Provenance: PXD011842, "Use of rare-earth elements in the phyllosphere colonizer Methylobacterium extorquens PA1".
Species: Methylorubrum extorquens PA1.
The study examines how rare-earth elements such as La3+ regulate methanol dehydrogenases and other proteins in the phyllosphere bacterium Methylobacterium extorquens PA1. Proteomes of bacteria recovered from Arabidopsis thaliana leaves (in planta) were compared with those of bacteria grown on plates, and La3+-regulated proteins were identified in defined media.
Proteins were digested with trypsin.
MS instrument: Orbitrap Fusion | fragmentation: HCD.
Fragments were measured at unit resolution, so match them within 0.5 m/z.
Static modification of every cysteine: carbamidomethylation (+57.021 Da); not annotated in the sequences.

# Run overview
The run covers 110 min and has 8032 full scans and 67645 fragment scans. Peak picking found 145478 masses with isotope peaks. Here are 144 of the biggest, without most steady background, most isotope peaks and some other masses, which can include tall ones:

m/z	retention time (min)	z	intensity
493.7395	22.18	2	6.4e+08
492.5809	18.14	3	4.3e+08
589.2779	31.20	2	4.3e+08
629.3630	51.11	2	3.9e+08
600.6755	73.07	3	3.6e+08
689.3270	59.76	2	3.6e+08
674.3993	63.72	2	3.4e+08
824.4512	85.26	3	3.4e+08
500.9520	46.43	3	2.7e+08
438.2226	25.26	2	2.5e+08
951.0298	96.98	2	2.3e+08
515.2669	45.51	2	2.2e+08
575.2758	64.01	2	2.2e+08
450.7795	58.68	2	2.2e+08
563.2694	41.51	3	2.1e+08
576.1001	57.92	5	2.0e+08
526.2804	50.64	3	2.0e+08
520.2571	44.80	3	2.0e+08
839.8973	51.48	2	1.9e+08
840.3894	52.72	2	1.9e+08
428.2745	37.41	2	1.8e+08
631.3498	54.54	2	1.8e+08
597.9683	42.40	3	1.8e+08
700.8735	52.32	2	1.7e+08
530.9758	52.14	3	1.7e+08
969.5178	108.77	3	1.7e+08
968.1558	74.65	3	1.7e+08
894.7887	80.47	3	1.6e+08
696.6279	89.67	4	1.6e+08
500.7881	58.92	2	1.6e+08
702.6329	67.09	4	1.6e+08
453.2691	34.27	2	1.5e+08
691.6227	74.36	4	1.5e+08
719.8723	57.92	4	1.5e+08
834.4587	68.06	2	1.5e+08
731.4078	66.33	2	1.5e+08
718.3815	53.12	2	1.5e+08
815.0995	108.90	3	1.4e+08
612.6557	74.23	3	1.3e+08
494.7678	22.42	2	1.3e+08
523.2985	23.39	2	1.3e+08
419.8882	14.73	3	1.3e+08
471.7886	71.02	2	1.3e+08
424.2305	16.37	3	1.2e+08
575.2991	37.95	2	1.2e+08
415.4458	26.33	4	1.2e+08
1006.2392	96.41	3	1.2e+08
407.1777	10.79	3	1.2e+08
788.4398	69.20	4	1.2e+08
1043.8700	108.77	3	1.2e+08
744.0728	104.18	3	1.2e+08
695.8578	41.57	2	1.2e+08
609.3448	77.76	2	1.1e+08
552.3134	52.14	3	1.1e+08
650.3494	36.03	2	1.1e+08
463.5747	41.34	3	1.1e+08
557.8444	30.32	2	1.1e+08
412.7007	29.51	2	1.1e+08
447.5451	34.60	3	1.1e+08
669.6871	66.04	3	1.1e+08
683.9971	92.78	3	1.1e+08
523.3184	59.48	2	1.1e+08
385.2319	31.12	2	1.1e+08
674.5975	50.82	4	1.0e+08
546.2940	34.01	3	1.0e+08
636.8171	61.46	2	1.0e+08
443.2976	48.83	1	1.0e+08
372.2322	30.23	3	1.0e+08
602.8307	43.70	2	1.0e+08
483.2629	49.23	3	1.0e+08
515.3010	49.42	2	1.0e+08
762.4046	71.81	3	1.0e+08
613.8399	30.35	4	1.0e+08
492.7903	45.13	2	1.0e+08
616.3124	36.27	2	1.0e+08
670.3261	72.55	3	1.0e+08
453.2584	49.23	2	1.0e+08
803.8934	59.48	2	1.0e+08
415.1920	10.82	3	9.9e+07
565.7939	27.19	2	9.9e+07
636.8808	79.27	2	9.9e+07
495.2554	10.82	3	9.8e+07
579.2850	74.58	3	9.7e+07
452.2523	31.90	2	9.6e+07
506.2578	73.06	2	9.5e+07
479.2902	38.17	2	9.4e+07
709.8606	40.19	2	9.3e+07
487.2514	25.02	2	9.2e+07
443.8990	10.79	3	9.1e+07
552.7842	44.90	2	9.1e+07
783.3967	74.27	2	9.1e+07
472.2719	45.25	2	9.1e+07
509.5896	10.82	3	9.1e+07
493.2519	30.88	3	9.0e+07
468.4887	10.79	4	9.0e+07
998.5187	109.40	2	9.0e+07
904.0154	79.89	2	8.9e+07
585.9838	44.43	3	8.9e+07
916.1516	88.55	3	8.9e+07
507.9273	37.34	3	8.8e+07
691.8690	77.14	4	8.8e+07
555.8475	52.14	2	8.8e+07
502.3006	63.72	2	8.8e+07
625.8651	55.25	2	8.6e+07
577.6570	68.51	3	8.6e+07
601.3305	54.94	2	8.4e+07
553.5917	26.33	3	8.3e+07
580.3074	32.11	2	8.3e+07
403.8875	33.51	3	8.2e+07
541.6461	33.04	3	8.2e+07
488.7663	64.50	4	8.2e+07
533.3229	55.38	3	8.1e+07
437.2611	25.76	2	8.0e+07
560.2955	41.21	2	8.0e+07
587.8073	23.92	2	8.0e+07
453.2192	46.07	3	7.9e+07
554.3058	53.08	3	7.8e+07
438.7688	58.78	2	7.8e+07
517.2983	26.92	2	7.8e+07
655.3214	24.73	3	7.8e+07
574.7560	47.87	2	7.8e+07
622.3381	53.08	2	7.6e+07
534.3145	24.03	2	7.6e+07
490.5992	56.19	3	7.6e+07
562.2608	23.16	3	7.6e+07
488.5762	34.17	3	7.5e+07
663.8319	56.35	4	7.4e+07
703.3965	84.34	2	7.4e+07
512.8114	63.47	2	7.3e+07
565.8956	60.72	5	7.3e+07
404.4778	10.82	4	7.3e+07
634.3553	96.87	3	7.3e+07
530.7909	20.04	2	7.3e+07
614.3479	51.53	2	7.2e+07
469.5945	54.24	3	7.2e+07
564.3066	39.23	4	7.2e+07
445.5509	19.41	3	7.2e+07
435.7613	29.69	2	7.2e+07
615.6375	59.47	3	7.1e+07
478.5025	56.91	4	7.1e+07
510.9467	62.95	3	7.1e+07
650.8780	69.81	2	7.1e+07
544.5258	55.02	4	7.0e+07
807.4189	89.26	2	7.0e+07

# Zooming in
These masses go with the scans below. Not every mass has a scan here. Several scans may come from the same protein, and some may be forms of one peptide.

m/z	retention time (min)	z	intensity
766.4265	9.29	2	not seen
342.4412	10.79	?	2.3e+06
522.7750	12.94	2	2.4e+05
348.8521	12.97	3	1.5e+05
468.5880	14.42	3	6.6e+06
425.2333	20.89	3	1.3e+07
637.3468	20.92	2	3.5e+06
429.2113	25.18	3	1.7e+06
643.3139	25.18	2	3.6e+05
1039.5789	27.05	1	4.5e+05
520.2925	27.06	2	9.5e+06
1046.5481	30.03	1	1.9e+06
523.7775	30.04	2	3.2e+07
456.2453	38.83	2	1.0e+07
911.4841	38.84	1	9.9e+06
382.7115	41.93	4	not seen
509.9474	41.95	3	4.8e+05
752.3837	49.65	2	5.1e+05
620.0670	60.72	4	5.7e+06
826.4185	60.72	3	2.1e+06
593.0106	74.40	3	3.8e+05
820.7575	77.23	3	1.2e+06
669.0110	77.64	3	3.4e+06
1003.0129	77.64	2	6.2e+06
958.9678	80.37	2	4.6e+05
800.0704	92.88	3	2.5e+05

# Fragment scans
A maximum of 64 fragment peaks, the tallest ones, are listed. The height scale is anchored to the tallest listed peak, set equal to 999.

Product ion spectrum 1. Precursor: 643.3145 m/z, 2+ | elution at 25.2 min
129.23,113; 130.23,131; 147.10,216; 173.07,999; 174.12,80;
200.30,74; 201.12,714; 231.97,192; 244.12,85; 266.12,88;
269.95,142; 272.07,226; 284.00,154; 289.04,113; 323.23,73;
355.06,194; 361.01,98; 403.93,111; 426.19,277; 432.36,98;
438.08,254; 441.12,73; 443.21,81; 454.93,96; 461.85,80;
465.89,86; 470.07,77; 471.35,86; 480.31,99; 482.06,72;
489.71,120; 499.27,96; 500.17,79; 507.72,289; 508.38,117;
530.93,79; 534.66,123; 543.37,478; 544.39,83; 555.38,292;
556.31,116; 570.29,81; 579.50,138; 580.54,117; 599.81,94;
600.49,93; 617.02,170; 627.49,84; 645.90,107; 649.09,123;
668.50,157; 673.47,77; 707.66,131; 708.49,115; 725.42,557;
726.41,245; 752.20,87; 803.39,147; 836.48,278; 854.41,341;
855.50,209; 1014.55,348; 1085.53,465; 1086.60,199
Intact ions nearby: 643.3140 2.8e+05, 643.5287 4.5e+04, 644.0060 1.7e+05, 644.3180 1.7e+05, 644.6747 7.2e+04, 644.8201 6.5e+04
Matches:
* SLACEGIEAAHK [secure, 99%]
Peak assignments: y1 (147.10) | a2 (173.07) | b2 (201.12) | a3 (244.12) | y2-H2O (266.12) | b3 (272.07) | y2 (284.00) | y3 (355.06) | y4 (426.19) | b4 (432.36) | y9++ (507.72) | y10++ (543.37) | y5 (555.38) | y5 iso1 (556.31) | y11++ (599.81) | y6 (668.50) | y7 (725.42) | y7 iso1 (726.41) | y8 (854.41) | y8 iso1 (855.50) | y9 (1014.55) | y10 (1085.53) | y10 iso1 (1086.60)

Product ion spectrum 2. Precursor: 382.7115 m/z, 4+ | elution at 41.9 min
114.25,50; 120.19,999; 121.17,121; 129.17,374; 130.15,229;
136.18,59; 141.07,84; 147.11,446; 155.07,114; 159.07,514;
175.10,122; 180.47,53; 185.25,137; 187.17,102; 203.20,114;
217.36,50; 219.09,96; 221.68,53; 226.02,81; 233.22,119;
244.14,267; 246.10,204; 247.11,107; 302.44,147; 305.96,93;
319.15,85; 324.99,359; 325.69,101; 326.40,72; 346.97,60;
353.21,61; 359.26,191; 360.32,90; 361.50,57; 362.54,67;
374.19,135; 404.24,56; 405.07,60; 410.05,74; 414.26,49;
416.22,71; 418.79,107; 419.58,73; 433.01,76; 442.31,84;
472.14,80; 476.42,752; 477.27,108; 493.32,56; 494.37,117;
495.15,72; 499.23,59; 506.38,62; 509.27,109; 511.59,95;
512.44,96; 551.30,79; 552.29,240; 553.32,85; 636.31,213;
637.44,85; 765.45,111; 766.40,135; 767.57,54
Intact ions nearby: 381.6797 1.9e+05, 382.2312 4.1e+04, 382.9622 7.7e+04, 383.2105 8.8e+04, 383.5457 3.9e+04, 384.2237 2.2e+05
Matches:
* SVEHRGGLDAFLVK [secure, 99%]
Peak assignments: immonium F (120.19) | y1-H2O (129.17) | y1 (147.11) | a2 (159.07) | b2 (187.17) | y2 (246.10) | y3 (359.26) | b8++ (418.79) | b9++ (476.42) | y4 (506.38)

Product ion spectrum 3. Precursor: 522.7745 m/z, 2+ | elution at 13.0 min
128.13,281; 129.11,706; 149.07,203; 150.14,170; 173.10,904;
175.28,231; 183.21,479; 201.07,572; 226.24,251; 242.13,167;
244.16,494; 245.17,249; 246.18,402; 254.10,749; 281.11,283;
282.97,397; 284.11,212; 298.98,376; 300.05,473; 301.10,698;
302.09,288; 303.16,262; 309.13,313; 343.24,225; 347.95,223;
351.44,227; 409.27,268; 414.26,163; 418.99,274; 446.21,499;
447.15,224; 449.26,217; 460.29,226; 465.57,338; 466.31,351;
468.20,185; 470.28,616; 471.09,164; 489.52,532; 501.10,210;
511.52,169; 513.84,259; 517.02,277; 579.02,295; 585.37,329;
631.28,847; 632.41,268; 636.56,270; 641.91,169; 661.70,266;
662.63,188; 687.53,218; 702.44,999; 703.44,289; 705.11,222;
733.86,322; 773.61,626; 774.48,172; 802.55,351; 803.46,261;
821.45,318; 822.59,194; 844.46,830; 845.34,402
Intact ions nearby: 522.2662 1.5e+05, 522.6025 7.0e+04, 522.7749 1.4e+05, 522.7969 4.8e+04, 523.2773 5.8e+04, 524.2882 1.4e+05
Matches:
* VTAAANAAEAR [secure, 99%]
Peak assignments: a2 (173.10) | y1 (175.28) | b2-H2O (183.21) | b2 (201.07) | a3 (244.16) | y2 (246.18) | b3-H2O (254.10) | b4 (343.24) | b5 (414.26) | y4 (446.21) | precursor-H2O++ (513.84) | y6 (631.28) | y6 iso1 (632.41) | y7 (702.44) | y7 iso1 (703.44) | y8 (773.61) | y8 iso1 (774.48) | y9 (844.46) | y9 iso1 (845.34)

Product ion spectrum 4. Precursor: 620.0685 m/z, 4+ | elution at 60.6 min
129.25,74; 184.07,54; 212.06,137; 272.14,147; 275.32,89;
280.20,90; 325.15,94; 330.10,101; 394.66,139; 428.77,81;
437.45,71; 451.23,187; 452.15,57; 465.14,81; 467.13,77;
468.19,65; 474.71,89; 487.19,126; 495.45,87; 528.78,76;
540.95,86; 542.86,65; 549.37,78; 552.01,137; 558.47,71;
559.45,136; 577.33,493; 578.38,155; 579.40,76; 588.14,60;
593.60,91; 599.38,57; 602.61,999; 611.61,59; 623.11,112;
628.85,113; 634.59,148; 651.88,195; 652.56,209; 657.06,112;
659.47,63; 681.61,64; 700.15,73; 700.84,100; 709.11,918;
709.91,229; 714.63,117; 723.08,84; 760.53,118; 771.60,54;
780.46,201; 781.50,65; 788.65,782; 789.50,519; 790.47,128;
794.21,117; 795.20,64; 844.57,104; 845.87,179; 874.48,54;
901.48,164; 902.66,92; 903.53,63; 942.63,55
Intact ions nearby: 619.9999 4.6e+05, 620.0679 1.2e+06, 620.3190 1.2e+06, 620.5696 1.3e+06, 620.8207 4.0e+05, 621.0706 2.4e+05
Matches:
* CRFLPNLCNVTLQSDTLNRR [secure, 99%]
Peak assignments: b6++ (394.66) | b7++ (451.23) | y8++ (495.45) | a4 (549.37) | y9++ (552.01) | y4 (558.47) | b4 (577.33) | b4 iso1 (578.38) | y10++ (602.61) | y16+++ (634.59) | y11++ (651.88) | y5 (659.47) | y12++ (709.11) | b6 or y13++ (788.65) | y14++ (845.87) | b7 (901.48)

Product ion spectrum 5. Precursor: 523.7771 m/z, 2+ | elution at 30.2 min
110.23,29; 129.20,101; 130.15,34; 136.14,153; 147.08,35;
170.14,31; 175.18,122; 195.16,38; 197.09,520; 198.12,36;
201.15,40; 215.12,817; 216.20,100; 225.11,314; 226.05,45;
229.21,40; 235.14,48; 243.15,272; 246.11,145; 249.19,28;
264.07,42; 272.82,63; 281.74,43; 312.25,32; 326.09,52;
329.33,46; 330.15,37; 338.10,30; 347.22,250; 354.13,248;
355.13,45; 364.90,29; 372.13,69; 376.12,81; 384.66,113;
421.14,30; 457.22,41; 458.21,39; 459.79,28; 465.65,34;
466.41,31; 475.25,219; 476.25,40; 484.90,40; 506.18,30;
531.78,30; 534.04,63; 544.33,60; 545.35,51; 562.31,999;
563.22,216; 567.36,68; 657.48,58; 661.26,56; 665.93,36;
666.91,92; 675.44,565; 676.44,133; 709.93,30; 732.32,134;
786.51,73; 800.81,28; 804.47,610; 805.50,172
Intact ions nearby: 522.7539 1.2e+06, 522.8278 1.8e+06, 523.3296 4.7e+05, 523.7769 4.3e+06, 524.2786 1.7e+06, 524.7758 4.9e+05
Matches:
* EIELSQTAR [secure, 99%]
Peak assignments: y1 (175.18) | a2 (215.12) | b2-H2O (225.11) | b2 (243.15) | y2 (246.11) | y3 (347.22) | b3-H2O (354.13) | b3-H2O iso1 (355.13) | b3 (372.13) | y4 (475.25) | y4 iso1 (476.25) | y5 (562.31) | y5 iso1 (563.22) | y6-H2O (657.48) | y6 (675.44) | y6 iso1 (676.44) | y7-H2O (786.51) | y7 (804.47) | y7 iso1 (805.50)

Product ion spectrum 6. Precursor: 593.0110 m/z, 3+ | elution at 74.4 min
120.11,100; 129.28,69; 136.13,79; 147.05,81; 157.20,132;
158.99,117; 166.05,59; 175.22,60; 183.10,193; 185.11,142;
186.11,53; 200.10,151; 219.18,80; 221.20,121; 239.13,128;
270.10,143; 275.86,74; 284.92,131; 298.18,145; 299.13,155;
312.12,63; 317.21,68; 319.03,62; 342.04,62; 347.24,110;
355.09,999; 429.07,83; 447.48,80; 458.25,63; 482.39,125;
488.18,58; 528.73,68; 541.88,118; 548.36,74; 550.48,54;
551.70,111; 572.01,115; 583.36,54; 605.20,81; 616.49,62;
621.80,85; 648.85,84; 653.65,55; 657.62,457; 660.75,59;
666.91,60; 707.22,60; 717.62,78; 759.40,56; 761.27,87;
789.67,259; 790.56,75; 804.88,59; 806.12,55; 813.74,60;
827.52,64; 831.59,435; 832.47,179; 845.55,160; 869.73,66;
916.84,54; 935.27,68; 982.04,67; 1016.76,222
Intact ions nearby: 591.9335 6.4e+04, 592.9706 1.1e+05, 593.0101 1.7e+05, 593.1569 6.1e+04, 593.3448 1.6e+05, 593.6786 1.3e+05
Matches: not identified

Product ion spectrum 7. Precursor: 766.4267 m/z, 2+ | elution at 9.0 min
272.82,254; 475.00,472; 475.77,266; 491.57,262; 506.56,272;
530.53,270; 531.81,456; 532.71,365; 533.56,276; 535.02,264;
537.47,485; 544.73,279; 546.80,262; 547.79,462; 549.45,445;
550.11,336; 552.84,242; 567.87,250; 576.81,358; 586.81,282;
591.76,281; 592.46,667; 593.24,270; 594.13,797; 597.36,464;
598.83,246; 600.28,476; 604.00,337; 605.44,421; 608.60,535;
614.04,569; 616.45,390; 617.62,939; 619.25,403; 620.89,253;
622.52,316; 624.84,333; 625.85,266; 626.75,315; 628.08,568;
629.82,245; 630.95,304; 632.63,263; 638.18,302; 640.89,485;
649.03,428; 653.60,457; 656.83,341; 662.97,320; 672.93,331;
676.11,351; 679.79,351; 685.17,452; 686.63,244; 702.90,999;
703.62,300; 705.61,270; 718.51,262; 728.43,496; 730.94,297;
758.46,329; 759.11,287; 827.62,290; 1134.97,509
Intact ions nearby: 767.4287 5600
Matches:
* AVQVGHLVSHSNRK [secure, 99%]
Peak assignments: y9-H2O++ (530.53) | y10++ (567.87) | b6 (592.46) | y11++ (617.62) | b7 (705.61) | y6 (728.43) | y13++ (730.94) | y7 (827.62) | y10 (1134.97)

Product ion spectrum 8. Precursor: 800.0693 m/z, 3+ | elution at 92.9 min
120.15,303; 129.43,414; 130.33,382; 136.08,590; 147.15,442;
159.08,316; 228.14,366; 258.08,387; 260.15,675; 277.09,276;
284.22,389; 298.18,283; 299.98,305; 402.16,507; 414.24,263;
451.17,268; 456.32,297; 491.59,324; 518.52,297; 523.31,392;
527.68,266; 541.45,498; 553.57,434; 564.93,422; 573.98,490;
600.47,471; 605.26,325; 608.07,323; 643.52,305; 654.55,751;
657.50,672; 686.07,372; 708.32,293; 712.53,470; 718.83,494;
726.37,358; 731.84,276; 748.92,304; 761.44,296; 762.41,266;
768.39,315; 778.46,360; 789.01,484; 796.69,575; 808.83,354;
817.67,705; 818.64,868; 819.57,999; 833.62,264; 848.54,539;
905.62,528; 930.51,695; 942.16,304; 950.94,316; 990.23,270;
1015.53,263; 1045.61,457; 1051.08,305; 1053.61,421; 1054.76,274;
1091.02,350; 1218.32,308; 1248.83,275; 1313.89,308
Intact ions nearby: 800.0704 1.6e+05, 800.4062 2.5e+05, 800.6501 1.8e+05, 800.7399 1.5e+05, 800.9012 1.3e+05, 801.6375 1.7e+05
Matches:
* RTPGELYLDTAESFGCDLLIK [secure, 99%]
Peak assignments: immonium F (120.15) | immonium Y (136.08) | y1 (147.15) | b2 (258.08) | y2 (260.15) | b9++ or b5-H2O (523.31) | b5 (541.45) | b10++ (573.98) | b6 (654.55) | b13-H2O++ (708.32) | y6 (761.44) | b7 (817.67) | y7 (818.64) | b15++ (819.57) | b8 (930.51) | b9 (1045.61)

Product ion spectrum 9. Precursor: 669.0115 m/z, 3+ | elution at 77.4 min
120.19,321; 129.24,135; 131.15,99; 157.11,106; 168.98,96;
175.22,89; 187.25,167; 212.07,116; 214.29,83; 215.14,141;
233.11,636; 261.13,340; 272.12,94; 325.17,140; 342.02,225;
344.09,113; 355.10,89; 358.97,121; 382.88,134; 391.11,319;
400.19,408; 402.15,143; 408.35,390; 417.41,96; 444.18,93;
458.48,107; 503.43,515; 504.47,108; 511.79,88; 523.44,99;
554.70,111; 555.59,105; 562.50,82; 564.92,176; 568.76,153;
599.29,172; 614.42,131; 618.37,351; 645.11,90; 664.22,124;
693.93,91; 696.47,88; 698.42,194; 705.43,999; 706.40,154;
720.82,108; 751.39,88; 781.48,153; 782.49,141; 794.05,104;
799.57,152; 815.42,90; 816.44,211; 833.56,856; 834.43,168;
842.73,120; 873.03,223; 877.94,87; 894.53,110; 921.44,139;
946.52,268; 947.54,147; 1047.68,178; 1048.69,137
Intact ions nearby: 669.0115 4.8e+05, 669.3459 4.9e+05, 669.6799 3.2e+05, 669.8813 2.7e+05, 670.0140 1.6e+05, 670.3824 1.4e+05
Matches:
* FLPNLCNVTLQSDTLNR [secure, 99%]
Peak assignments: immonium F (120.19) | y1-H2O (157.11) | y1 (175.22) | a2 (233.11) | b2 (261.13) | y3 (402.15) | y7++ (417.41) | y4 (503.43) | y4 iso1 (504.47) | y5 (618.37) | y6 (705.43) | y6 iso1 (706.40) | y7-H2O or y14-H2O++ (815.42) | y7 (833.56) | y7 iso1 (834.43) | y15++ (873.03) | y8 (946.52) | y8 iso1 (947.54) | y9 (1047.68) | y9 iso1 (1048.69)

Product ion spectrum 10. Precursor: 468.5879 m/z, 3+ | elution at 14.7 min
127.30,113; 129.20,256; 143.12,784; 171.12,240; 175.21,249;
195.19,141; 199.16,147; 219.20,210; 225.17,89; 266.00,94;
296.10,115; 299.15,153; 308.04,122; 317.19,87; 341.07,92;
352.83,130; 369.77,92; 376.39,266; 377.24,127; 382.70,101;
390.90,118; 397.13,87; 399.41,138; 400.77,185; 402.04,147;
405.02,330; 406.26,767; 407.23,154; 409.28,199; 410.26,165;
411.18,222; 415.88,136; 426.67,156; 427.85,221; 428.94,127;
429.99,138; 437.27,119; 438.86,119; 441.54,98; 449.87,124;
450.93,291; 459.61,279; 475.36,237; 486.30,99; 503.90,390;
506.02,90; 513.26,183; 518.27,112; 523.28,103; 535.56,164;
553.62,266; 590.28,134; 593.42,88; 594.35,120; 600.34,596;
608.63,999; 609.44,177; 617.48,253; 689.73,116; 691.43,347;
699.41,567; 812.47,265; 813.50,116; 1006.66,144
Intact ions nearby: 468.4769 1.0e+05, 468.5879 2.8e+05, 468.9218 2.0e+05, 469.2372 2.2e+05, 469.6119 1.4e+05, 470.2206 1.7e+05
Compared with scan 7, this peptide measures about 128.10 Da lighter. Shifted by that mass, divided by the ion's charge: that scan's y6 to 600.34 (y5 here), y7 to 699.41 (y6 here), y10 to 1006.66 (y9 here), y10++ to 503.90 (y9++ here), y11++ to 553.62 (y10++ here).
Matches:
* AVQVGHLVSHSNR [secure, 99%]
Peak assignments: a2 (143.12) | b2 (171.12) | y1 (175.21) | b3 (299.15) | y3 (376.39) | b5-H2O or b9-H2O++ (437.27) | y8++ (475.36) | y9++ (503.90) | b10-H2O++ (506.02) | y4 (513.26) | y10++ (553.62) | y5 (600.34) | y11++ (617.48) | y6 (699.41) | y7 (812.47) | y7 iso1 (813.50) | y9 (1006.66)

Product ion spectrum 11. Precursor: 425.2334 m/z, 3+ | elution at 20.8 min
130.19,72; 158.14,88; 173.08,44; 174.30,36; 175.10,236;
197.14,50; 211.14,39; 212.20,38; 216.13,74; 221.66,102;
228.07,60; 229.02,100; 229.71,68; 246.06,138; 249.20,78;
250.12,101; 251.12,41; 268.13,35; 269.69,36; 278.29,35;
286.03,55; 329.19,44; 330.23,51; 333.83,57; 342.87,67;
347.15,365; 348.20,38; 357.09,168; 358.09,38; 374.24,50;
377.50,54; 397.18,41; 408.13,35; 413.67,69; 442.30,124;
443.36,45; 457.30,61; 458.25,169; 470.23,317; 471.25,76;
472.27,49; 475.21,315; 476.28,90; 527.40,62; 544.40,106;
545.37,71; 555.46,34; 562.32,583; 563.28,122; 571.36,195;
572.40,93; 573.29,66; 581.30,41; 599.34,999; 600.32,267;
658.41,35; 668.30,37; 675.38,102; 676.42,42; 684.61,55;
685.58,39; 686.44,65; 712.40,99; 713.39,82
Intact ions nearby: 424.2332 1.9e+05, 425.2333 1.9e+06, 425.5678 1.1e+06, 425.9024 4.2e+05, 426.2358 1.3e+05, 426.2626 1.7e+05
Compared with scan 5, this peptide measures about 227.14 Da heavier. Recurring here: scan 5's y1, y2, y3, y4, y5 and y6. Shifted by that mass: that scan's b2 to 470.23 (b4 here), b3 to 599.34 (b5 here).
Matches:
* AREIELSQTAR [secure, 99%]
Peak assignments: y1-NH3 (158.14) | y1 (175.10) | b2-NH3 (211.14) | y2 (246.06) | y3 (347.15) | b3 (357.09) | b3 iso1 (358.09) | a4 (442.30) | y4-NH3 (458.25) | b4 (470.23) | b4 iso1 (471.25) | y4 (475.21) | y4 iso1 (476.28) | y5 (562.32) | y5 iso1 (563.28) | b5-H2O (581.30) | b5 (599.34) | b5 iso1 (600.32) | y6 (675.38) | y6 iso1 (676.42) | b6 (712.40)

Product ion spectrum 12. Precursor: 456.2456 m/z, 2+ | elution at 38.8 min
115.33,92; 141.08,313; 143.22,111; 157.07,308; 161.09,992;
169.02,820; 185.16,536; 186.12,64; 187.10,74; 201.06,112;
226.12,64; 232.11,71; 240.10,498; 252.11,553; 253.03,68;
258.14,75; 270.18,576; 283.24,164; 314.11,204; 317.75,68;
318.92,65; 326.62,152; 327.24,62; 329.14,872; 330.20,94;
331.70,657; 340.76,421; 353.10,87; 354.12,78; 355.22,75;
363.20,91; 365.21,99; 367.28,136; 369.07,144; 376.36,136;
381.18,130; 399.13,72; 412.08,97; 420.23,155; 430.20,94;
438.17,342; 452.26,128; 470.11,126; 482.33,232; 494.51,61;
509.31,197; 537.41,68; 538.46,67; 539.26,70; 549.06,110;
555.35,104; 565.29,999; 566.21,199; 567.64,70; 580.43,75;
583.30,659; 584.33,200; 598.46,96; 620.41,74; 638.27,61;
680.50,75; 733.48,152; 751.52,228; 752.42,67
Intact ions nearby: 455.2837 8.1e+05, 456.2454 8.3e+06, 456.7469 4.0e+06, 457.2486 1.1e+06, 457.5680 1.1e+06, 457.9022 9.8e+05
Matches:
* IAEPATPAAA [secure, 99%]
Peak assignments: a2 (157.07) | y2 (161.09) | b2 (185.16) | y3 (232.11) | b3 (314.11) | y4 (329.14) | y5 (430.20) | b5 (482.33) | a6 (555.35) | b6-H2O (565.29) | b6-H2O iso1 (566.21) | y7-H2O (580.43) | b6 (583.30) | b6 iso1 (584.33) | y7 (598.46) | b7 (680.50) | b8-H2O (733.48) | b8 (751.52) | b8 iso1 (752.42)

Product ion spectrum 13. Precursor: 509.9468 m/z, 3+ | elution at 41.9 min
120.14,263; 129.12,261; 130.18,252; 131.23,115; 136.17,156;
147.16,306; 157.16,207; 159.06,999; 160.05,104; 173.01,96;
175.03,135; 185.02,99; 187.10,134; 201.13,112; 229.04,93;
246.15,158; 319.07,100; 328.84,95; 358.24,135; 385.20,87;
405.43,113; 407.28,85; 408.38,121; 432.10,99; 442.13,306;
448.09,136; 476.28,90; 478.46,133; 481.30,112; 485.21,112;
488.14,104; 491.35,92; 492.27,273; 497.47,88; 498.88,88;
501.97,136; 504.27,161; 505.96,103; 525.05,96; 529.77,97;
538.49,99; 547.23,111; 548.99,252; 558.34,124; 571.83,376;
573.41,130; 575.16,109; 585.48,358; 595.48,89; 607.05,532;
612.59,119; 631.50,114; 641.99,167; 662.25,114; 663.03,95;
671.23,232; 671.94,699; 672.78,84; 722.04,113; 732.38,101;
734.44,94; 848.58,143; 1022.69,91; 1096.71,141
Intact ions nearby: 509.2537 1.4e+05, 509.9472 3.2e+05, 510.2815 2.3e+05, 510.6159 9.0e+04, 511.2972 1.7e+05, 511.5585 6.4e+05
Same neutral mass as scan 2, in a different charge state and at about the same time. Recurring here: that scan's b2, b9++, y1 and y2.
Matches:
* SVEHRGGLDAFLVK [secure, 99%]
Peak assignments: immonium F (120.14) | y1-H2O (129.12) | y1 (147.16) | a2 (159.06) | b2 (187.10) | y2 (246.15) | y8++ (432.10) | y12+++ (448.09) | b9++ (476.28) | precursor-H2O+++ (504.27) | y10++ (538.49) | b11++ (585.48) | y11++ (607.05) | b12++ (641.99) | y12++ (671.23) | b10 (1022.69)

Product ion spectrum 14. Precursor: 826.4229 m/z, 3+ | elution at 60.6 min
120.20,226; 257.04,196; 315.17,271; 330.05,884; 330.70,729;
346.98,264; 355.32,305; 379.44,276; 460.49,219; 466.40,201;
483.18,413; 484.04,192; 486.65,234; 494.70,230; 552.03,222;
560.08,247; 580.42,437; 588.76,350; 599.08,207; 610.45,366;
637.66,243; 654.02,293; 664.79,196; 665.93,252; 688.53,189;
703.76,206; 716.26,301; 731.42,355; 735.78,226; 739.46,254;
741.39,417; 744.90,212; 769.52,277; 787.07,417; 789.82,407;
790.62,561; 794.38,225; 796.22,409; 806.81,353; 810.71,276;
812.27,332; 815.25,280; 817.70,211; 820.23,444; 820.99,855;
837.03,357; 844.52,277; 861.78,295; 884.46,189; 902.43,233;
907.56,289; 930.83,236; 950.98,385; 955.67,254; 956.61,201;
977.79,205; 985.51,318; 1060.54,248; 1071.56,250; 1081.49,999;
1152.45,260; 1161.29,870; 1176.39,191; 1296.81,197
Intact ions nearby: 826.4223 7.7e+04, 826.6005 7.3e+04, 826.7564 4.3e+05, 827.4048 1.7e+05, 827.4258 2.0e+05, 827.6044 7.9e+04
Matches:
* CRFLPNLCNVTLQSDTLNRR [secure, 99%]
Peak assignments: immonium F (120.20) | y9++ (552.03) | b9++ (588.76) | b10++ (637.66) | b11++ (688.53) | b12++ (744.90) | b7-NH3 (884.46) | y15++ (902.43) | y16++ (950.98) | y18++ (1081.49) | b19++ (1152.45)

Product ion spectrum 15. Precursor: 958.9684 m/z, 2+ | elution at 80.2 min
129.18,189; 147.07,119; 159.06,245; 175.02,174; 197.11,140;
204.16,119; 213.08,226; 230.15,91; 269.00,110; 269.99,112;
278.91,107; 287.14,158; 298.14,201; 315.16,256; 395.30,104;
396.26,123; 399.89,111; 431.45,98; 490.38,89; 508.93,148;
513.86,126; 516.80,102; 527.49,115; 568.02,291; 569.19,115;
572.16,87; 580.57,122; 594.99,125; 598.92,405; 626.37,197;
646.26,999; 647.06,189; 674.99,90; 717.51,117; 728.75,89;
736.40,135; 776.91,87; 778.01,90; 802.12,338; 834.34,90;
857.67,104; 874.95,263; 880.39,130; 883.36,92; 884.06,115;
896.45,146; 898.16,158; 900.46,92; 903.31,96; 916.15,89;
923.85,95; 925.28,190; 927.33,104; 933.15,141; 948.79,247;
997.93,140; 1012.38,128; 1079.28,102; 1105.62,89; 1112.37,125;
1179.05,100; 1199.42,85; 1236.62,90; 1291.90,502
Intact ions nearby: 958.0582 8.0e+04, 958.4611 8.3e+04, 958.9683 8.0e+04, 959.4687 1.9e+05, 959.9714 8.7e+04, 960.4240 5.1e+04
Matches:
* WQPDVPPGDAFLGQYAR [probable, 90%]
Peak assignments: y1 (175.02) | a2 (287.14) | b2-NH3 (298.14) | b2 (315.16) | b3-NH3 (395.30) | b5 (626.37) | y12++ (646.26) | y15++ (802.12) | y12 (1291.90)

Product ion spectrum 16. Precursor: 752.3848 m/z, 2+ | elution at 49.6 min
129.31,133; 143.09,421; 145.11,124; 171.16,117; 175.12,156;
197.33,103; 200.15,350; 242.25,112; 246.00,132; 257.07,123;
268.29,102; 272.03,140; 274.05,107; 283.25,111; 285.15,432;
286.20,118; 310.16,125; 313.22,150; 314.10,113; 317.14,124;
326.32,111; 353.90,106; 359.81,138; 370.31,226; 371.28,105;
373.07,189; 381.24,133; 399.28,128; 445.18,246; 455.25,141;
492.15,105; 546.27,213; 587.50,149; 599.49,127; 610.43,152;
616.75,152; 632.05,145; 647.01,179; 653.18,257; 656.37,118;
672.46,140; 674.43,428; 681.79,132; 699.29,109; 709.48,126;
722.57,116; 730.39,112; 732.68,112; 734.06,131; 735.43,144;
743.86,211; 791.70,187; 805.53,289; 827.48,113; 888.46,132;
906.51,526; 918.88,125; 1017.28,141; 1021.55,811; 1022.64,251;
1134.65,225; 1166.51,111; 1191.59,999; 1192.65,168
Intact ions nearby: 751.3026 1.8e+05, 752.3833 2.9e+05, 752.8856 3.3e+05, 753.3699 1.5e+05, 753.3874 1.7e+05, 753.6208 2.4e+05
Matches:
* AAGIGLDTMQTGAAAR [secure, 99%]
Peak assignments: b2 (143.09) | y1 (175.12) | b3 (200.15) | a4 (285.15) | b4 (313.22) | y3 (317.14) | b5 or y4-H2O (370.31) | a6 (455.25) | y6 (546.27) | y7-H2O (656.37) | y7 (674.43) | b8 (699.29) | y8 (805.53) | y9-H2O (888.46) | y9 (906.51) | y10 (1021.55) | y10 iso1 (1022.64) | y11 (1134.65) | y12 (1191.59) | y12 iso1 (1192.65)

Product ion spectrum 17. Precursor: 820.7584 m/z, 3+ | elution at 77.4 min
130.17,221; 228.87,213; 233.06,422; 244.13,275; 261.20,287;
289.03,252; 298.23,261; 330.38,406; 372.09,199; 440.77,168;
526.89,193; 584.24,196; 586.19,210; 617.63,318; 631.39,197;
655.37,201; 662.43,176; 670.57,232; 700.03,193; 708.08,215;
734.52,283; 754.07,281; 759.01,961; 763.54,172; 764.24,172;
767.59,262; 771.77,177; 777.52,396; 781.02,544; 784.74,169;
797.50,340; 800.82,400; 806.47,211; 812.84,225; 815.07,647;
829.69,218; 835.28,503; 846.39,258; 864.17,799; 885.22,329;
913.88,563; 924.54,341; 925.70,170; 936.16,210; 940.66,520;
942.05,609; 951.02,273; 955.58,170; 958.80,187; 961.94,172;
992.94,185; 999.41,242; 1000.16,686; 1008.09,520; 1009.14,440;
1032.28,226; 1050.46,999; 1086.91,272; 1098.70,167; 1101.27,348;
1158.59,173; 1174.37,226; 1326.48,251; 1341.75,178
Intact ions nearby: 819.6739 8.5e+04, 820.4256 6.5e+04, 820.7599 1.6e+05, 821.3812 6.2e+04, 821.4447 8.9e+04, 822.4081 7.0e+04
Matches:
* QMIFGGPTSHILSHATVPVLM[Oxidation]AH [probable, 90%]
Peak assignments: y4++ (244.13) | b15+++ (526.89) | y5 (586.19) | y21+++ (734.52) | b14++ (754.07) | y14++ (771.77) | y17++ (913.88) | y21++ (1101.27)

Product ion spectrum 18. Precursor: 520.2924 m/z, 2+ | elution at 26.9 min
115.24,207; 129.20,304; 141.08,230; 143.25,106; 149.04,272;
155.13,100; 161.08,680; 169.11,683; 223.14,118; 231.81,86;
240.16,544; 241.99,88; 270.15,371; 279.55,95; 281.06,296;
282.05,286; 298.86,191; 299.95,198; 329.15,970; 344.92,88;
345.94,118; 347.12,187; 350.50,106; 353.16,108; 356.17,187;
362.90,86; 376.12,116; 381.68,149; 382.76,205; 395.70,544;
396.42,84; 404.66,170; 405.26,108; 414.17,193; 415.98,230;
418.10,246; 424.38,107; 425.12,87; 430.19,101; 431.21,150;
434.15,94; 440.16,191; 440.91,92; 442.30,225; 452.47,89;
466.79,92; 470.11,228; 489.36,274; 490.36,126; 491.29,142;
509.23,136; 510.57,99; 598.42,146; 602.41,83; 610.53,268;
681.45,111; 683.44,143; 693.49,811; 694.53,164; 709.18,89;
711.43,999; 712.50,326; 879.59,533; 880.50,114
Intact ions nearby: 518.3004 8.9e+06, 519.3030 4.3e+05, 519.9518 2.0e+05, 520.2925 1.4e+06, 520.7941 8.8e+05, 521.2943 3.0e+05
Against scan 12, the neutral mass is about 128.09 Da heavier. Recurring here: that scan's y2, y4, y5 and y7. Moved by the same mass: that scan's b3 to 442.30 (b4 here), b6 to 711.43 (b7 here), b8 to 879.59 (b9 here).
Matches:
* KIAEPATPAAA [secure, 99%]
Peak assignments: y2 (161.08) | b5++ (270.15) | y4 (329.15) | b4-H2O (424.38) | y5 (430.19) | b4 (442.30) | y7 (598.42) | b7-H2O (693.49) | b7-H2O iso1 (694.53) | b7 (711.43) | b7 iso1 (712.50) | b9 (879.59) | b9 iso1 (880.50)

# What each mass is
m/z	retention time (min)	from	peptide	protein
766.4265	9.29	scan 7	AVQVGHLVSHSNRK	rpmB
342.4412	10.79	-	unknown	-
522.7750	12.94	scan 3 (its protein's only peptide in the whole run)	VTAAANAAEAR	Response regulator transcription factor (A0AAX3W8W5) (rests on one peptide)
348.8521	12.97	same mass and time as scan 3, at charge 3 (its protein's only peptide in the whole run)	VTAAANAAEAR	Response regulator transcription factor (A0AAX3W8W5) (rests on one peptide)
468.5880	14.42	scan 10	AVQVGHLVSHSNR	rpmB
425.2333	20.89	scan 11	AREIELSQTAR	rpmB
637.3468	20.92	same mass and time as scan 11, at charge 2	AREIELSQTAR	rpmB
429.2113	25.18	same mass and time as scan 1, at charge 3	SLACEGIEAAHK	Universal stress protein (A0A1S1P5Z4)
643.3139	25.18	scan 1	SLACEGIEAAHK	Universal stress protein (A0A1S1P5Z4)
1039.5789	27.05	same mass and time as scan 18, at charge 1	KIAEPATPAAA	rpmB
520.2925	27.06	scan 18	KIAEPATPAAA	rpmB
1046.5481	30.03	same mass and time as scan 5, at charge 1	EIELSQTAR	rpmB
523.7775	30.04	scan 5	EIELSQTAR	rpmB
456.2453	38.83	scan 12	IAEPATPAAA	rpmB
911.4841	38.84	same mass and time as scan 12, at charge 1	IAEPATPAAA	rpmB
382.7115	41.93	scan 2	SVEHRGGLDAFLVK	rpmB
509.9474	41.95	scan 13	SVEHRGGLDAFLVK	rpmB
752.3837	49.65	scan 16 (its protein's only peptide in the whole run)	AAGIGLDTMQTGAAAR	Mth938-like domain-containing protein (A0A2N9AKE1) (rests on one peptide)
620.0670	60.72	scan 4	CRFLPNLCNVTLQSDTLNRR	rpmB
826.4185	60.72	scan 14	CRFLPNLCNVTLQSDTLNRR	rpmB
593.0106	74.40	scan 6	unknown	-
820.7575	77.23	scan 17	QMIFGGPTSHILSHATVPVLM[Oxidation]AH	Universal stress protein (A0A1S1P5Z4)
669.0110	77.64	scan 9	FLPNLCNVTLQSDTLNR	rpmB
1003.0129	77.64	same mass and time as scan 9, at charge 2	FLPNLCNVTLQSDTLNR	rpmB
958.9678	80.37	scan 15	WQPDVPPGDAFLGQYAR	Universal stress protein (A0A1S1P5Z4)
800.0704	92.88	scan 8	RTPGELYLDTAESFGCDLLIK	Universal stress protein (A0A1S1P5Z4)

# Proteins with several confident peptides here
- Scans 1, 8, 15 and 17: 4 peptides of Universal stress protein (BK022_10360, A0A1S1P5Z4, Methylorubrum extorquens). These scans cover residues 105-121, 217-228, 235-255 and 265-287 of its 287 residues.
- Scans 2, 4, 5, 7, 9, 10, 11, 12, 13, 14 and 18: 9 peptides of Large ribosomal subunit protein bL28 (rpmB, A9W6T5, Methylorubrum extorquens). These scans cover residues 11-24, 27-46, 58-82 and 91-101 of its 101 residues.